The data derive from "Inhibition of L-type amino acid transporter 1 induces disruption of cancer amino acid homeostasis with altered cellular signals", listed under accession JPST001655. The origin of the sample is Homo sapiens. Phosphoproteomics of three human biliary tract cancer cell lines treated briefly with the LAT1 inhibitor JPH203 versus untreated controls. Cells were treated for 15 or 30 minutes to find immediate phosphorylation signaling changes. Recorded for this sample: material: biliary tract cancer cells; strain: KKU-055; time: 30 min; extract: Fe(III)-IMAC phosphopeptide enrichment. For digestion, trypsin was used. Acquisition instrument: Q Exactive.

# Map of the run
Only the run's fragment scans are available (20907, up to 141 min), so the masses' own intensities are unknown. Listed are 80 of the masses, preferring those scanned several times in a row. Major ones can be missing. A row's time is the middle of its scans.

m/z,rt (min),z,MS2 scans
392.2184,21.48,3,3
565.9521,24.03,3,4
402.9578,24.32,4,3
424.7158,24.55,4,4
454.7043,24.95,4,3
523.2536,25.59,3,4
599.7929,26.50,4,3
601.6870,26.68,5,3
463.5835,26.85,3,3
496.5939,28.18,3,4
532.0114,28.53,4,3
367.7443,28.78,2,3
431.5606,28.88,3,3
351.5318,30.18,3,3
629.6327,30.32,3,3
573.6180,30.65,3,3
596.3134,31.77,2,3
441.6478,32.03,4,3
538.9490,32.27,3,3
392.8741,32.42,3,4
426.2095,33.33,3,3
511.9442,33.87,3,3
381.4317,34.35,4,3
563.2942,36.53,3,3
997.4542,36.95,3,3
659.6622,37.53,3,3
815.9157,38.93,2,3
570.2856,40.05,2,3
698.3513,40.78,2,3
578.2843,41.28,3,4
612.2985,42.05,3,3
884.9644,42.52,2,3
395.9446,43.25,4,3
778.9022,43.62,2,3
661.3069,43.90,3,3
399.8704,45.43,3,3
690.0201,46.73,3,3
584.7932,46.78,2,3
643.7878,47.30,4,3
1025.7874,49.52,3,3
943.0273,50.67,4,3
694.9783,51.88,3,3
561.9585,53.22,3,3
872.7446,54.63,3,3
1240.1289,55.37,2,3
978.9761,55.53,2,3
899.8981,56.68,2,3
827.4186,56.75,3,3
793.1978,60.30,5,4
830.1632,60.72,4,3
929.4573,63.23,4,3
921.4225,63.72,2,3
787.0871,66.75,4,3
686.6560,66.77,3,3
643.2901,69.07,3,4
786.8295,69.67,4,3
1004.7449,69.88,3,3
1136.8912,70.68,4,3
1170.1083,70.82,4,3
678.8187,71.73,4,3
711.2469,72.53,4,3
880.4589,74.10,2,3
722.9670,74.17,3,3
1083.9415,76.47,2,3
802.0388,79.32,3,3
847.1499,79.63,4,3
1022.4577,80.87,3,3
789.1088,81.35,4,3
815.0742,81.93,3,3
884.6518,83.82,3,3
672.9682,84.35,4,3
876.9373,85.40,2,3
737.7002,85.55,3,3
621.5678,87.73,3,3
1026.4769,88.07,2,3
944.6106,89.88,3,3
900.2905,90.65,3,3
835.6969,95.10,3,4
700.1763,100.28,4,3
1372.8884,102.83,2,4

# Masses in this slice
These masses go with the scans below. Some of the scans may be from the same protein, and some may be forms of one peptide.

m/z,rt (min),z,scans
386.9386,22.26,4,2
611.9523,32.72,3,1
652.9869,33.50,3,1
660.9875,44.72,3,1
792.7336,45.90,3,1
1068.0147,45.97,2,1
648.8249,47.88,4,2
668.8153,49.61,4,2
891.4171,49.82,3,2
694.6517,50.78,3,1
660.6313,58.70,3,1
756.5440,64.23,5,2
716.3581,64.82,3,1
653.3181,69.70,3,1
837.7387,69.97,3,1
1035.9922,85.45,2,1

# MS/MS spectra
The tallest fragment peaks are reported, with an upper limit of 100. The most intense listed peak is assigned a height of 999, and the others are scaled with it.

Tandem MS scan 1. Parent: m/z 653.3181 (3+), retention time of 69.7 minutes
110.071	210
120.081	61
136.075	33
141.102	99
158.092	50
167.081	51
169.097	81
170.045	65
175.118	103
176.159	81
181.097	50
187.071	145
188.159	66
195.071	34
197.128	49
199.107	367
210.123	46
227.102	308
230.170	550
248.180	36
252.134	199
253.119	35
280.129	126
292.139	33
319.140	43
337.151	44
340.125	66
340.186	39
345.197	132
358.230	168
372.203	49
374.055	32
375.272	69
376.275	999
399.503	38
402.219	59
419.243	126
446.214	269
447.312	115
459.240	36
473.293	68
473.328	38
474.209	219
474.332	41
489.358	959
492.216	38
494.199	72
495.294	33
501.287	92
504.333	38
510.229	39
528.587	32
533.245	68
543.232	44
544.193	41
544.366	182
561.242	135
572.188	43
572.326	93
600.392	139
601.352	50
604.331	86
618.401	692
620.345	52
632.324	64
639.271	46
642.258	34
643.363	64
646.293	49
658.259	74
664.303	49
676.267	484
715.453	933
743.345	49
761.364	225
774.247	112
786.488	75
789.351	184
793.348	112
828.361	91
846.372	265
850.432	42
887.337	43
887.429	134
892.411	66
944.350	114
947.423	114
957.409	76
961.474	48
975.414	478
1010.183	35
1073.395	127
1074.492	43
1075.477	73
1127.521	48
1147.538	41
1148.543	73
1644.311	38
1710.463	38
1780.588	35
Putative peptide: [Acetyl]-AS[Phospho]PGHSDLGEVAPEIK[TMT6plex] (prob. 99%)
Ions assigned: imm(H) = 110.071, int AP-CO = 141.102, int AP = 169.097, int GE = 187.071, int PE-CO = 199.107, int PE = 227.102, intact tag = 230.170, b3-H3PO4 = 280.129, int PGH = 292.139, b4-H3PO4 = 337.151, int HSD = 340.125, int PEI = 340.186, y4 2+ = 358.230, y1 = 376.275, b5-H3PO4 = 474.209, y2 = 489.358, int PGHSD = 494.199, a5 = 544.193, b6-H3PO4 = 561.242, b5 = 572.188, y3-H2O = 600.392, y3 = 618.401, b7-H3PO4 = 676.267, y4 = 715.453, b7 = 774.247, y5 = 786.488, b8-H3PO4 = 789.351, b9-H3PO4 = 846.372, b8 = 887.337, b9 = 944.350, b10-H3PO4 = 975.414, b10 = 1073.395, b11-H3PO4 = 1074.492

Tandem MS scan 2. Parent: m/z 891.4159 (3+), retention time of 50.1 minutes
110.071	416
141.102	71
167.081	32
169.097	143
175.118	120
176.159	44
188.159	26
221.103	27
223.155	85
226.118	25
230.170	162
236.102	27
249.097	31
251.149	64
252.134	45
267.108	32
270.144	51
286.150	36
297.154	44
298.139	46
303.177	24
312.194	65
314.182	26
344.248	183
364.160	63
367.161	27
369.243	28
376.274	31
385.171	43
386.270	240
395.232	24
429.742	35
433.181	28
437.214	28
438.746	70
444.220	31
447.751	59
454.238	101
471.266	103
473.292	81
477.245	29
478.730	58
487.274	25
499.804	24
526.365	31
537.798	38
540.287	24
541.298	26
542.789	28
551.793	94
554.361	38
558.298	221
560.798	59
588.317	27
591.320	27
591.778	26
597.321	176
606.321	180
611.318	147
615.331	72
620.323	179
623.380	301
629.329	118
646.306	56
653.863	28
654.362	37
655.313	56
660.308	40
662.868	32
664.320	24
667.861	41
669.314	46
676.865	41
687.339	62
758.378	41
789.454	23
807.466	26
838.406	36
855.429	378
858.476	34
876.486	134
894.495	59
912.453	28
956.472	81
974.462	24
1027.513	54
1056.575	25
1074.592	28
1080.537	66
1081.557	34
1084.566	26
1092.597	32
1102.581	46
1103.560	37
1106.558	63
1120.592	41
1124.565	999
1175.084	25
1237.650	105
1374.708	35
Putative peptide: [TMT6plex]-RPAS[Phospho]PSS[Phospho]PEHLPATPAESPAQR (prob. 70%); [TMT6plex]-RPAS[Phospho]PS[Phospho]SPEHLPATPAESPAQR (prob. 30%)
Positional isomers that this scan does not fully resolve.
Ions assigned under the best match: imm(H) = 110.071, int PA-CO = 141.102, int PA = 169.097, y1 = 175.118, int HL-CO = 223.155, intact tag = 230.170, int EH-H2O = 249.097, int HL = 251.149, int PAT-H2O = 252.134, int EH = 267.108, int PAT = 270.144, y2-NH3 = 286.150, int PAQ = 297.154, int PAE = 298.139, y2 = 303.177, b4-H3PO4 2+ = 312.194, int PEH = 364.160, int PAES = 385.171, b1 = 386.270, b6-H2O 2+ = 444.220, y4-NH3 = 454.238, y4 = 471.266, int PEHL = 477.245, a3 = 526.365, y5-H2O = 540.287, b3 = 554.361, y5 = 558.298, b4-H3PO4 = 623.380, b10-H3PO4 2+ = 669.314, y6 = 687.339, y7 = 758.378, b6-H3PO4 = 807.466, y8-NH3 = 838.406, y8 = 855.429, y9 = 956.472, b7-H3PO4 = 974.462, y10 = 1027.513, y11-H2O = 1106.558, y11 = 1124.565, y12 = 1237.650, y13 = 1374.708

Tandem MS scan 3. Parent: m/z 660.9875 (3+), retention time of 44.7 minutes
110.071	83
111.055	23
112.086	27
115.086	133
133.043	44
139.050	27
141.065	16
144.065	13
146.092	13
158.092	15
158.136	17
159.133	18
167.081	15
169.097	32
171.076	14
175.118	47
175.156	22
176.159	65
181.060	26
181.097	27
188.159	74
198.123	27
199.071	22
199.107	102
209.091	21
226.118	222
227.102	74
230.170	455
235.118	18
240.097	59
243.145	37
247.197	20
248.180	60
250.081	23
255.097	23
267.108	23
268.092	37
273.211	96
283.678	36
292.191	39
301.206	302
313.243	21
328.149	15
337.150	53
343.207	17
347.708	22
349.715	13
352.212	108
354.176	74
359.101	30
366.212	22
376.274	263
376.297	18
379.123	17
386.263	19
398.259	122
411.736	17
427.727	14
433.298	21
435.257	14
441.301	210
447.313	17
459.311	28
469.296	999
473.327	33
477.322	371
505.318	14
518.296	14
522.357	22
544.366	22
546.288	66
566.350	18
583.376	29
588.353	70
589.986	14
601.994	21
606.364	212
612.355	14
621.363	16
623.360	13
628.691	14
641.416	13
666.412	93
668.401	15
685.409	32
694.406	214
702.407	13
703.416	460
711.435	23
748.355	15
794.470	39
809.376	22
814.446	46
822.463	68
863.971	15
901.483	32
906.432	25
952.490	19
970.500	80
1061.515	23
Putative peptide: [TMT6plex]-APAPQQC[Carbamidomethyl]S[Phospho]EPETK[TMT6plex] (prob. 99%)
Ions assigned: imm(C(cam)) = 133.043, int PA = 169.097, int PQ-CO = 198.123, int EP-CO = 199.107, int EP-H2O = 209.091, int PQ = 226.118, int EP = 227.102, intact tag = 230.170, a1 = 273.211, b1 = 301.206, int PET = 328.149, y4-H2O 2+ = 343.207, y4 2+ = 352.212, int PQQ = 354.176, y1 = 376.274, b2 = 398.259, a3 = 441.301, y2-H2O = 459.311, b3 = 469.296, y2 = 477.322, b4 = 566.350, y3-H2O = 588.353, y3 = 606.364, a5 = 666.412, y4-H2O = 685.409, b5 = 694.406, y4 = 703.416, a6 = 794.470, y5-H2O = 814.446, b6 = 822.463, y6-H3PO4 = 901.483, y7-H3PO4 = 1061.515

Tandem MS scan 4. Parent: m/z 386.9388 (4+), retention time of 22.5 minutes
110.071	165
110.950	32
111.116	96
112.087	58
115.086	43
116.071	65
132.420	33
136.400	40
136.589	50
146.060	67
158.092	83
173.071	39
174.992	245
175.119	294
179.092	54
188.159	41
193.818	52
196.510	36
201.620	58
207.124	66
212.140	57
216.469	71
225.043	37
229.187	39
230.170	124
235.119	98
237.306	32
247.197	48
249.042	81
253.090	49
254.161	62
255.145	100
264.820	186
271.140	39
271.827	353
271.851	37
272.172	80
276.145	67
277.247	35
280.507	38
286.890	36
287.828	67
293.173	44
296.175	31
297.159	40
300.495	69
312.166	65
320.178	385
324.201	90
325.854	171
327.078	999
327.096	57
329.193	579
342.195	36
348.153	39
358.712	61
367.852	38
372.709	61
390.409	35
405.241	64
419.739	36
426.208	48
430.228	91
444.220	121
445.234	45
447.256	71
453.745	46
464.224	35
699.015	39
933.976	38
Putative peptide: no reliable match

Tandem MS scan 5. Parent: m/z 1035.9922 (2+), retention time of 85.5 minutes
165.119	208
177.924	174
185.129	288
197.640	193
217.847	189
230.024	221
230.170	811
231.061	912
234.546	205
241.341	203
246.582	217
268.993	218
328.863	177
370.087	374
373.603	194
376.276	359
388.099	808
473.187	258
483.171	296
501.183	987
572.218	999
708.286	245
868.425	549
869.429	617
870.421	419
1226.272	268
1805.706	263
Putative peptide: unassigned

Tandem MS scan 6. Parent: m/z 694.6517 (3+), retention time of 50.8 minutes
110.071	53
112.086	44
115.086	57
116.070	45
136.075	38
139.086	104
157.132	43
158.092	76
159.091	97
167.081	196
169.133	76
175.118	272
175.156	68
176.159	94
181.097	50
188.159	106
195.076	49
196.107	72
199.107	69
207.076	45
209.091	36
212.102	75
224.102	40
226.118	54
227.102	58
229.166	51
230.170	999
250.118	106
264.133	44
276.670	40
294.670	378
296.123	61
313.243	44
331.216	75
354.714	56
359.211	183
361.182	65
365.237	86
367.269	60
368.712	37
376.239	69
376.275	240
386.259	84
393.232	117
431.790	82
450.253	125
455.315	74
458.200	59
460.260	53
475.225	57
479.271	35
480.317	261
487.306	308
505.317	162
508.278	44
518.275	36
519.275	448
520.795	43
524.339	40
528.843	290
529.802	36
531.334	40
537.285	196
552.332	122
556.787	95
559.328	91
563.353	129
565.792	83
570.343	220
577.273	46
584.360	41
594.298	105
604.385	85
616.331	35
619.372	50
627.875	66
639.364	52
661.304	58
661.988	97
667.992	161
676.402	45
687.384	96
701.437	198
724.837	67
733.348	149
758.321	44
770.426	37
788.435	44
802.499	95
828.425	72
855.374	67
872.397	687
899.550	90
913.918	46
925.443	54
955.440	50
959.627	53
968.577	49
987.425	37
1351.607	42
Putative peptide: [TMT6plex]-YGS[Phospho]PPQRDPNWNGER (prob. 99%)
Ions assigned: imm(R-NH3) = 112.086, imm(Y) = 136.075, y1-NH3 = 158.092, imm(W) = 159.091, y1 = 175.118, y3 2+ = 181.097, intact tag = 230.170, y3 = 361.182, a1 = 365.237, b1 = 393.232, b2 = 450.253, y4-NH3 = 458.200, y4 = 475.225, int PPQR = 479.271, b3-H3PO4 = 519.275, b8-H3PO4 2+ = 556.787, int PPQRD = 594.298, b4-H3PO4 = 616.331, y5 = 661.304, precursor-H3PO4 3+ = 661.988, y12-NH3 2+ = 724.837, y12 2+ = 733.348, y6-NH3 = 758.321, y7-NH3 = 855.374, y7 = 872.397, y8 = 987.425, y11-NH3 = 1351.607

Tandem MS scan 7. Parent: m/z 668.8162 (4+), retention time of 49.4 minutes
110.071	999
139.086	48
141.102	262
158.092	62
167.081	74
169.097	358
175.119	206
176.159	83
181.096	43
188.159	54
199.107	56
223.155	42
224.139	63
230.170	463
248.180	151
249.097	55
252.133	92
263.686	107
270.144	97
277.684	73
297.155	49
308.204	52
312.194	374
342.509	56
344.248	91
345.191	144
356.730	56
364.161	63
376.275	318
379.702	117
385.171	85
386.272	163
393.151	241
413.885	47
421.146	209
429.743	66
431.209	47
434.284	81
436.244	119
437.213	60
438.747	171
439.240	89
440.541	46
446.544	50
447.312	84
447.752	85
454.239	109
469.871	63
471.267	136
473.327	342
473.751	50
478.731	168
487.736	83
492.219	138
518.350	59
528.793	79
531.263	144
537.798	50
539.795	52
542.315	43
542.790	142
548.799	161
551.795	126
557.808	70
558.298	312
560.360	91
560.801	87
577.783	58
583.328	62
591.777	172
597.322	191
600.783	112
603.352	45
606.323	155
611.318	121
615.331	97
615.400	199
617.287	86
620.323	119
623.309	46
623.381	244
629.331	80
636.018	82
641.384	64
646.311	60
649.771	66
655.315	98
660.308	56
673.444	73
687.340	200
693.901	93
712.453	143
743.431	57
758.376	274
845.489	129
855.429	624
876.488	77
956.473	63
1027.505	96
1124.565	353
Putative peptide: [TMT6plex]-RPAS[Phospho]PSS[Phospho]PEHLPATPAESPAQR (prob. 80%); [TMT6plex]-RPAS[Phospho]PS[Phospho]SPEHLPATPAESPAQR (prob. 15%)
Positional isomers that this scan does not fully resolve.
Ions assigned under the best match: imm(H) = 110.071, y1-NH3 = 158.092, y1 = 175.119, intact tag = 230.170, int PAT-H2O = 252.133, int PAT = 270.144, b3 2+ = 277.684, int PAQ = 297.155, b4-H3PO4 2+ = 312.194, int PEH = 364.161, int PAES = 385.171, b1 = 386.272, y4-NH3 = 454.239, y4 = 471.267, b7-H3PO4 2+ = 487.736, y5 = 558.298, b9-H3PO4 2+ = 600.783, b4-H3PO4 = 623.381, b9 2+ = 649.771, y6 = 687.340, y7 = 758.376, y8 = 855.429, y9 = 956.473, y10 = 1027.505, y11 = 1124.565

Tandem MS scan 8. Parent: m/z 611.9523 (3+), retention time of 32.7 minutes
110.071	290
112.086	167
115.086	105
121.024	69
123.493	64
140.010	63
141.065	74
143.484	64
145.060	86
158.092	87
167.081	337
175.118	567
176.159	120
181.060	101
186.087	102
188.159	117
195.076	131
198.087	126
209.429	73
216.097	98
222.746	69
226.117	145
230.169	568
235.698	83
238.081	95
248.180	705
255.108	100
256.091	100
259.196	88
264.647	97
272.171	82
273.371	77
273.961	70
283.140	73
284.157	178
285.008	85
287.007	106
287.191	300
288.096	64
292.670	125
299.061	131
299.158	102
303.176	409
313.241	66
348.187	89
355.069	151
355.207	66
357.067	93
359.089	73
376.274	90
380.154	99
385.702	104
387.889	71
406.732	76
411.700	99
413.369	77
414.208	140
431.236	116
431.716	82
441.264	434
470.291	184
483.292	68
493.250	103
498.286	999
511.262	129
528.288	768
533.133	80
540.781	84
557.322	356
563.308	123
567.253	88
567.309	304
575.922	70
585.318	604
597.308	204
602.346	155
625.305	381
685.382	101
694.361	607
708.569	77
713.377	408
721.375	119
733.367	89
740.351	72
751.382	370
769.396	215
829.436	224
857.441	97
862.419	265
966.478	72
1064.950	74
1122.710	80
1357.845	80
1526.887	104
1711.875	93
Putative peptide: [TMT6plex]-GPGGSQGSQGPS[Phospho]PQGAR (prob. 99%)
Ions assigned: imm(R-NH3) = 112.086, int GS = 145.060, y1-NH3 = 158.092, y1 = 175.118, int QG = 186.087, int SQ-H2O = 198.087, int SQ = 216.097, int PQ = 226.117, intact tag = 230.169, a1 = 259.196, y5 2+ = 264.647, int QGP = 283.140, b1 = 287.191, y6-H3PO4 2+ = 299.158, y3 = 303.176, y4-NH3 = 414.208, y4 = 431.236, b3 = 441.264, a4 = 470.291, b4 = 498.286, y5-NH3 = 511.262, y5 = 528.288, a5 = 557.322, b5-H2O = 567.309, b5 = 585.318, y6-H3PO4 = 597.308, a6 = 685.382, y7-H3PO4 = 694.361, b6 = 713.377, y8-H3PO4 = 751.382, y10-H3PO4 = 966.478

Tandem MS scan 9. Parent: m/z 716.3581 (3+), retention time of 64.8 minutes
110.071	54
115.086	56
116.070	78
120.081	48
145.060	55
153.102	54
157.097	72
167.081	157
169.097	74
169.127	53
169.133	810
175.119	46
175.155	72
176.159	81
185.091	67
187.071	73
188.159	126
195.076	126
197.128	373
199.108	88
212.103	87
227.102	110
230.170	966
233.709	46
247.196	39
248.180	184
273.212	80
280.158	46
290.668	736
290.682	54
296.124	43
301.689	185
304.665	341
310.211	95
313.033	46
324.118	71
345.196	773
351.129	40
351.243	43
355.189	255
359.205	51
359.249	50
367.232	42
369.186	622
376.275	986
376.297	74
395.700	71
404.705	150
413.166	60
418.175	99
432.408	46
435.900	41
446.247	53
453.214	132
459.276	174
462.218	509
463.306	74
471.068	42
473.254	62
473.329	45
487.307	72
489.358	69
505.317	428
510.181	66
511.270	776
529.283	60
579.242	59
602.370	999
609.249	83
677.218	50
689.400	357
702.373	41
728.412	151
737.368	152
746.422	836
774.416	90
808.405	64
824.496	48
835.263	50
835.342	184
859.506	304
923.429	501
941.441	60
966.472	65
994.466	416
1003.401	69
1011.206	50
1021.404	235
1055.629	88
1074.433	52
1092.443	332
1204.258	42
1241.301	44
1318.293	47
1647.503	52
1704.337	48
Putative peptide: [TMT6plex]-DPS[Phospho]PEADAPVLGSPEK[TMT6plex] (prob. 99%)
Ions assigned: int GS = 145.060, int SP-CO = 157.097, int SP-H2O = 167.081, int AP = 169.097, int PV-CO = 169.133, int SP = 185.091, int AD = 187.071, int PV = 197.128, int PE-CO = 199.108, int PE = 227.102, intact tag = 230.170, y3 2+ = 301.689, int PVL = 310.211, b1 = 345.196, y1-NH3 = 359.249, int PVLG = 367.232, y1 = 376.275, int PEAD = 413.166, y2-H2O = 487.307, y2 = 505.317, b3-H3PO4 = 511.270, y3 = 602.370, b3 = 609.249, int PS[Phospho]PEAD = 677.218, y4 = 689.400, y5-H2O = 728.412, b5-H3PO4 = 737.368, y5 = 746.422, b6-H3PO4 = 808.405, b5 = 835.342, y6 = 859.506, b7-H3PO4 = 923.429, b8-H3PO4 = 994.466, b7-H2O = 1003.401, b7 = 1021.404, y8 = 1055.629, b8-H2O = 1074.433, b8 = 1092.443

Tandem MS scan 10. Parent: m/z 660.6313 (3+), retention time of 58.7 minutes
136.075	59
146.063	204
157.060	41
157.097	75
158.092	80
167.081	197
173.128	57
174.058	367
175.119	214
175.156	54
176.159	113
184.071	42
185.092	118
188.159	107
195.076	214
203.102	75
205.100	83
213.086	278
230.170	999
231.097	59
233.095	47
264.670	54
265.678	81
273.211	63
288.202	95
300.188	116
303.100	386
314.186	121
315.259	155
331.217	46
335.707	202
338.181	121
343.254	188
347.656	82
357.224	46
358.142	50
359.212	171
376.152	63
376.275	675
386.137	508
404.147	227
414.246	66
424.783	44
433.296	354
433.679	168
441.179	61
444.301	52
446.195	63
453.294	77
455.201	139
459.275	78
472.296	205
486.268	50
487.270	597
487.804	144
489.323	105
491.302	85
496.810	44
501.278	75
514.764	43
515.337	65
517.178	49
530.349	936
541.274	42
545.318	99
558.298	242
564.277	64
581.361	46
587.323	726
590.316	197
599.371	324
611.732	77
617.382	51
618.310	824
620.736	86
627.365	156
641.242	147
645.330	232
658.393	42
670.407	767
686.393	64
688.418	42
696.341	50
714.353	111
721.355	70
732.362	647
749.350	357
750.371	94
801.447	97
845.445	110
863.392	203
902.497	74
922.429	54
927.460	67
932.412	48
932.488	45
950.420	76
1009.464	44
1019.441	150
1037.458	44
Putative peptide: [TMT6plex]-EQMMNSSISSGSGS[Phospho]LR (prob. 95%)
Ions assigned: y1-NH3 = 158.092, y1 = 175.119, intact tag = 230.170, y2 = 288.202, a1 = 331.217, y3-H3PO4 = 357.224, b1 = 359.212, y4-H3PO4 = 414.246, y3 = 455.201, a2 = 459.275, b2 = 487.270, y5-H3PO4 = 501.278, y6-H3PO4 = 558.298, a3 = 590.316, b3 = 618.310, y7-H3PO4 = 645.330, a4 = 721.355, y8-H3PO4 = 732.362, b4 = 749.350, y9-H3PO4 = 845.445, b5 = 863.392, a6 = 922.429, b6-H2O = 932.412, b6 = 950.420, a7 = 1009.464, b7-H2O = 1019.441, b7 = 1037.458

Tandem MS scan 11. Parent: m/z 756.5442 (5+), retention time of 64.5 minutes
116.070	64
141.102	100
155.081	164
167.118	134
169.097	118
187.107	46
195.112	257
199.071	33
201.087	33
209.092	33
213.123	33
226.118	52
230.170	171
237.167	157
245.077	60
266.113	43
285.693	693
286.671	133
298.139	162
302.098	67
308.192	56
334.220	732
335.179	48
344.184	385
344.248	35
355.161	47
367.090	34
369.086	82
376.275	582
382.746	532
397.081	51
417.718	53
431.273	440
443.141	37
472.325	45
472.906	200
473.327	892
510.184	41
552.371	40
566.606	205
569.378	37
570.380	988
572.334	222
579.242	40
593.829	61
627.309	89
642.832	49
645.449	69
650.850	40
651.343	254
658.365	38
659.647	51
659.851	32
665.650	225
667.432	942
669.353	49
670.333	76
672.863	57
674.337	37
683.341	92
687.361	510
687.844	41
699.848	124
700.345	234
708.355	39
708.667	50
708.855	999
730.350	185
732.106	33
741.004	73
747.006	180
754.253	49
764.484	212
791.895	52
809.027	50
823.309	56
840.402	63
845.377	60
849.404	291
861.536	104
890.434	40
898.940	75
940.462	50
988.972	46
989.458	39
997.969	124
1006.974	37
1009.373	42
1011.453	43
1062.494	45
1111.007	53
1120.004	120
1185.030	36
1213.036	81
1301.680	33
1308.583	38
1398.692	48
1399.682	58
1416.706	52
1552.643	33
Putative peptide: [TMT6plex]-RADDFPVRDDPS[Phospho]DVT[Phospho]DEDEGPAEPPPPPK[TMT6plex] (prob. 99%)
Ions assigned: int PA-CO = 141.102, int GP = 155.081, int PP-CO = 167.118, int PA = 169.097, int PP = 195.112, int AE = 201.087, int GPA = 226.118, intact tag = 230.170, y2 2+ = 237.167, int DE = 245.077, y3 2+ = 285.693, b3 2+ = 286.671, int PAE = 298.139, int ADD = 302.098, y4 2+ = 334.220, b4-H2O 2+ = 335.179, b4 2+ = 344.184, int EGPA = 355.161, y1 = 376.275, y5 2+ = 382.746, b5 2+ = 417.718, y6 2+ = 431.273, b10 3+ = 472.906, y2 = 473.327, y3-H2O = 552.371, y3 = 570.380, b3 = 572.334, b8 2+ = 593.829, b9-NH3 2+ = 642.832, b9 2+ = 651.343, y4 = 667.432, b4-H2O = 669.353, b4-NH3 = 670.333, b4 = 687.361, b10-H2O 2+ = 699.848, b10-NH3 2+ = 700.345, b10 2+ = 708.855, y5 = 764.484, b12-H3PO4 2+ = 791.895, b13-H3PO4 2+ = 849.404, y6 = 861.536, b14-H3PO4 2+ = 898.940, b9 = 1301.680, b10-H2O = 1398.692, b10-NH3 = 1399.682, b10 = 1416.706

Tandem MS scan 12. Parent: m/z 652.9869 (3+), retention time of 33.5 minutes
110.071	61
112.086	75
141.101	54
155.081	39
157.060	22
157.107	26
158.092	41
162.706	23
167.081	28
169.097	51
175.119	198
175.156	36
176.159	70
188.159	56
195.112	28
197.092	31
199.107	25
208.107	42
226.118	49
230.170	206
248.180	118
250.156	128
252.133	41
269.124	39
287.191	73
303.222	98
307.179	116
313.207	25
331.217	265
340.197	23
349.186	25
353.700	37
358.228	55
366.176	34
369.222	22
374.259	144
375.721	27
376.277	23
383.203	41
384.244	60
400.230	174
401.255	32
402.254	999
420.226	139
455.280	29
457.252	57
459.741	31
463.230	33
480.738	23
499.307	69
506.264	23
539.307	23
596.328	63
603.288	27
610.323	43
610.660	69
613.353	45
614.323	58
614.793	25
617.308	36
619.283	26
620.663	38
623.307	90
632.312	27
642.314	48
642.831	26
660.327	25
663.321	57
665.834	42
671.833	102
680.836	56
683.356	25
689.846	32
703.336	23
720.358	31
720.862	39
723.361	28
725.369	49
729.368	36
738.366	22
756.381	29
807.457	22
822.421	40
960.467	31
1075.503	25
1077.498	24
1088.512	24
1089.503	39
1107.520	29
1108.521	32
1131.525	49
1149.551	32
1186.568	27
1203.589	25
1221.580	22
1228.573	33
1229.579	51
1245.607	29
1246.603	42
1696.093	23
Putative peptide: no peptide assigned

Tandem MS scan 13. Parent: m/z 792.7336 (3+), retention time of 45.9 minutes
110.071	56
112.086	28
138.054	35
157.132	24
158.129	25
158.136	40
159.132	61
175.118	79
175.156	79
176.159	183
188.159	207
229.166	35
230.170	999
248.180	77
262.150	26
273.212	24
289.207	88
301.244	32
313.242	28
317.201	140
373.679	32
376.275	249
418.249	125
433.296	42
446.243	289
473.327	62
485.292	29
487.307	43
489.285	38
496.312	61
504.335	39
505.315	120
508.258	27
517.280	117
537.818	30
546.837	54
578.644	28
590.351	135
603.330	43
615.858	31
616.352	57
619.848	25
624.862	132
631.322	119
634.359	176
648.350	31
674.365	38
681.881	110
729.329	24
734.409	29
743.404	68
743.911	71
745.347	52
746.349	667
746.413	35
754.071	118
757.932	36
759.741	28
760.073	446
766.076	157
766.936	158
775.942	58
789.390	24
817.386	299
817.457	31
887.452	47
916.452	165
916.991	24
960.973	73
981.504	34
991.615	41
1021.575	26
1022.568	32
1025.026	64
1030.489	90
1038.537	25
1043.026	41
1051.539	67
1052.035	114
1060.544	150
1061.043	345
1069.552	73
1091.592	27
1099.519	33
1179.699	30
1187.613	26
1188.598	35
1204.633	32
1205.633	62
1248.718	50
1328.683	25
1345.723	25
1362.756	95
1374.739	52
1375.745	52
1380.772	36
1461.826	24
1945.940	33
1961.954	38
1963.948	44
Putative peptide: [TMT6plex]-SEANDAVNS[Phospho]STK[TMT6plex]EEK[TMT6plex] (prob. 95%)
Ions assigned: intact tag = 230.170, a1 = 289.207, b1 = 317.201, y1 = 376.275, a2 = 418.249, b2 = 446.243, y2-H2O = 487.307, a3 = 489.285, y4 2+ = 496.312, y2 = 505.315, b3 = 517.280, y5 2+ = 546.837, y6 2+ = 590.351, a4 = 603.330, y3-H2O = 616.352, y7-H3PO4 2+ = 624.862, b4 = 631.322, y3 = 634.359, y8-H3PO4 2+ = 681.881, b5-NH3 = 729.329, b5 = 746.349, precursor-H3PO4 3+ = 760.073, y10-H3PO4 2+ = 766.936, a6 = 789.390, b6 = 817.386, b13-H3PO4 2+ = 887.452, b7 = 916.452, y13-H3PO4 2+ = 916.991, y14-H3PO4 2+ = 981.504, y4 = 991.615, b8 = 1030.489, b9-H3PO4 = 1099.519, y6 = 1179.699, precursor 2+ = 1188.598, y7-H3PO4 = 1248.718, y7-H2O = 1328.683, y8-H3PO4 = 1362.756, y9-H3PO4 = 1461.826

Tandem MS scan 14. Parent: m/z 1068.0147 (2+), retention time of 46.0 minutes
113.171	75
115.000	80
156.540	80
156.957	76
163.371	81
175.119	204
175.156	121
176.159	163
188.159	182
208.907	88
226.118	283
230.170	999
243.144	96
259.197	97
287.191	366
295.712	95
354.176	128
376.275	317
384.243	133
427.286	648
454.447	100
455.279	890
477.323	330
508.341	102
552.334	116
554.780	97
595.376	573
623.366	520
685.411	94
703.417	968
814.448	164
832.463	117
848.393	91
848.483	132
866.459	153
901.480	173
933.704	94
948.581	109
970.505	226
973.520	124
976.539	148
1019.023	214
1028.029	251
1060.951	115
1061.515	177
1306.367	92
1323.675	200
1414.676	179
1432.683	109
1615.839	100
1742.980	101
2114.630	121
Against scan 3, the neutral mass is about 154.07 Da heavier. Shared peaks include that scan's y1, y2 and y4. Moved by the same mass: scan 3's b1 to 455.279 (b3 here), b2 to 552.334 (b4 here), b3 to 623.366 (b5 here), b5 to 848.483 (b7 here), b6 to 976.539 (b8 here).
Putative peptide: [TMT6plex]-GPAPAPQQC[Carbamidomethyl]S[Phospho]EPETK[TMT6plex] (prob. 99%)
Ions assigned: int PQ = 226.118, intact tag = 230.170, a1 = 259.197, b1 = 287.191, int PQQ = 354.176, y1 = 376.275, b2 = 384.243, a3 = 427.286, b3 = 455.279, y2 = 477.323, b4 = 552.334, a5 = 595.376, b5 = 623.366, y4-H2O = 685.411, y4 = 703.417, y5-H2O = 814.448, y5 = 832.463, b7 = 848.483, y6-H3PO4 = 901.480, b8 = 976.539, precursor-H3PO4 2+ = 1019.023, y7-H3PO4 = 1061.515, y10-H3PO4 = 1414.676

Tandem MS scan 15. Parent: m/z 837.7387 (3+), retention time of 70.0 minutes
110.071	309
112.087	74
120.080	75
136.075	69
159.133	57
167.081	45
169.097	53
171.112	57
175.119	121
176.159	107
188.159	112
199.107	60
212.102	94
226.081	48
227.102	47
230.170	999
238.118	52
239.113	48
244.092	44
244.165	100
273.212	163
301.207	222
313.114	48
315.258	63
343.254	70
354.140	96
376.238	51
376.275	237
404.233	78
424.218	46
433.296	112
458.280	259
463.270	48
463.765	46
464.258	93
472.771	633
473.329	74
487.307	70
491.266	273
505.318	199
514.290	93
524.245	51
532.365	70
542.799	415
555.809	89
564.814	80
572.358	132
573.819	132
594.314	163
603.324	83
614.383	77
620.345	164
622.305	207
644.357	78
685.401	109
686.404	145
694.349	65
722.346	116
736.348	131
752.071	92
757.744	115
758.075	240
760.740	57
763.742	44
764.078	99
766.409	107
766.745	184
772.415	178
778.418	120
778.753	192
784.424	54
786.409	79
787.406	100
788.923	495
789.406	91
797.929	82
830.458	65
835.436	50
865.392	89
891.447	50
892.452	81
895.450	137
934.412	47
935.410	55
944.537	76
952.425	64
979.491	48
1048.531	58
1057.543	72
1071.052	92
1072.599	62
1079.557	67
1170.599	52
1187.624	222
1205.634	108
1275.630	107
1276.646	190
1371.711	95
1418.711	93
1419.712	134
Putative peptide: [TMT6plex]-LDRS[Phospho]FLEDTT[Phospho]PARDEK[TMT6plex] (prob. 95%)
Ions assigned: imm(R-NH3) = 112.087, imm(F) = 120.080, intact tag = 230.170, a1 = 315.258, b1 = 343.254, y1 = 376.275, b2 = 458.280, y6-H2O 2+ = 463.765, y6-NH3 2+ = 464.258, y6 2+ = 472.771, y2-H2O = 487.307, y2 = 505.318, y7-H3PO4 2+ = 514.290, y8-H3PO4 2+ = 564.814, b8-H3PO4 2+ = 594.314, y3-NH3 = 603.324, b3 = 614.383, y3 = 620.345, y6 = 944.537, b7-H3PO4 = 1072.599, b8-H3PO4 = 1187.624

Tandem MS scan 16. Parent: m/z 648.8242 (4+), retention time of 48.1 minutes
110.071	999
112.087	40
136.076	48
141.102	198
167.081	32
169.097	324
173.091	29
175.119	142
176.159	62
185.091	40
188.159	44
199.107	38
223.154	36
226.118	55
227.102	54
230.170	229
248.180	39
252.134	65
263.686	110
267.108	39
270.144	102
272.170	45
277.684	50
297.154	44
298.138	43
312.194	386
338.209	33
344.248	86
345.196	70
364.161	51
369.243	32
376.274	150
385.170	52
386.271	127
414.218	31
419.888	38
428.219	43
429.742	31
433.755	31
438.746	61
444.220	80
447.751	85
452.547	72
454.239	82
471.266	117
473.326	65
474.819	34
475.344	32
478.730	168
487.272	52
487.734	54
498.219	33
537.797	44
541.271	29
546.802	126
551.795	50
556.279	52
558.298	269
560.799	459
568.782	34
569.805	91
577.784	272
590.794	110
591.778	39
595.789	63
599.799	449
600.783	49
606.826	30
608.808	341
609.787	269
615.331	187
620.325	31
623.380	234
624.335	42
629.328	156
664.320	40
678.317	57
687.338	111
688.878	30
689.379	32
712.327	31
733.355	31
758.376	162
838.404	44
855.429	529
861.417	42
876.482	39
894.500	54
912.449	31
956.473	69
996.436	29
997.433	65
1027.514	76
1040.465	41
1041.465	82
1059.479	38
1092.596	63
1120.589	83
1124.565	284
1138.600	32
Putative peptide: [TMT6plex]-RPAS[Phospho]PSSPEHLPATPAESPAQR (prob. 98%)
Ions assigned: imm(H) = 110.071, imm(R-NH3) = 112.087, int PA-CO = 141.102, int PS-H2O = 167.081, int PA = 169.097, int AT = 173.091, y1 = 175.119, int PS = 185.091, int TP = 199.107, int PE = 227.102, intact tag = 230.170, int PAT-H2O = 252.134, int EH = 267.108, int PAT = 270.144, b3 2+ = 277.684, int PAQ = 297.154, int PAE = 298.138, b4-H3PO4 2+ = 312.194, int PEH = 364.161, int PAES = 385.170, b1 = 386.271, y8 2+ = 428.219, b6-H2O 2+ = 444.220, b7-H3PO4 2+ = 447.751, b10 3+ = 452.547, y4-NH3 = 454.239, y4 = 471.266, b7-H2O 2+ = 487.734, int PSSPE = 498.219, y5-NH3 = 541.271, y5 = 558.298, b9-H3PO4 2+ = 560.799, b9-H2O 2+ = 600.783, b9 2+ = 609.787, b4-H3PO4 = 623.380, b10-H3PO4 2+ = 629.328, b10 2+ = 678.317, y6 = 687.338, y7 = 758.376, y8-NH3 = 838.404, y8 = 855.429, b7-H3PO4 = 894.500, y9 = 956.473, y10 = 1027.514, b9-H3PO4 = 1120.589, y11 = 1124.565

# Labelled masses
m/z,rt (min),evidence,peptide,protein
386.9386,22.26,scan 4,unassigned,-
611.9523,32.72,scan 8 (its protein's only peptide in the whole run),[TMT6plex]-GPGGSQGSQGPS[Phospho]PQGAR,NSMCE3 (rests on one peptide)
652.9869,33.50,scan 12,unassigned,-
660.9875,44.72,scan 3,[TMT6plex]-APAPQQC[Carbamidomethyl]S[Phospho]EPETK[TMT6plex],RABL6
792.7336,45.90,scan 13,[TMT6plex]-SEANDAVNS[Phospho]STK[TMT6plex]EEK[TMT6plex],CASC3
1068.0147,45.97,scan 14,[TMT6plex]-GPAPAPQQC[Carbamidomethyl]S[Phospho]EPETK[TMT6plex],RABL6
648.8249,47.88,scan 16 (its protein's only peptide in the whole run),[TMT6plex]-RPAS[Phospho]PSSPEHLPATPAESPAQR,SUDS3 (rests on one peptide)
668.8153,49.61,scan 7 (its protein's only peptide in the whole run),[TMT6plex]-RPAS[Phospho]PSS[Phospho]PEHLPATPAESPAQR (site uncertain),SUDS3 (rests on one peptide)
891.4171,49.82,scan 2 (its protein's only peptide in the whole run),[TMT6plex]-RPAS[Phospho]PSS[Phospho]PEHLPATPAESPAQR (site uncertain),SUDS3 (rests on one peptide)
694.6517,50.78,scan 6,[TMT6plex]-YGS[Phospho]PPQRDPNWNGER,CASC3
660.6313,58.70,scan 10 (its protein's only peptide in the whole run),[TMT6plex]-EQMMNSSISSGSGS[Phospho]LR,DLG1 (or a close relative) (rests on one peptide)
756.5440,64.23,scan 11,[TMT6plex]-RADDFPVRDDPS[Phospho]DVT[Phospho]DEDEGPAEPPPPPK[TMT6plex],RABL6
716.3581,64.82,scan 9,[TMT6plex]-DPS[Phospho]PEADAPVLGSPEK[TMT6plex],CASC3
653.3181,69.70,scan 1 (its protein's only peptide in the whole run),[Acetyl]-AS[Phospho]PGHSDLGEVAPEIK[TMT6plex],URGCP (rests on one peptide)
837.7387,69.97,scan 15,[TMT6plex]-LDRS[Phospho]FLEDTT[Phospho]PARDEK[TMT6plex],RABL6
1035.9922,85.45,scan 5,unassigned,-

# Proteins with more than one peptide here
- Scans 3, 11, 14 and 15: 4 peptides of Rab-like protein 6 (RABL6, Q3YEC7). These scans cover residues 399-414, 483-497 and 585-613 of its 729 residues.
- Scans 6, 9 and 13: 3 peptides of Protein CASC3 (CASC3, O15234). These scans cover residues 117-131, 263-277 and 361-376 of its 703 residues.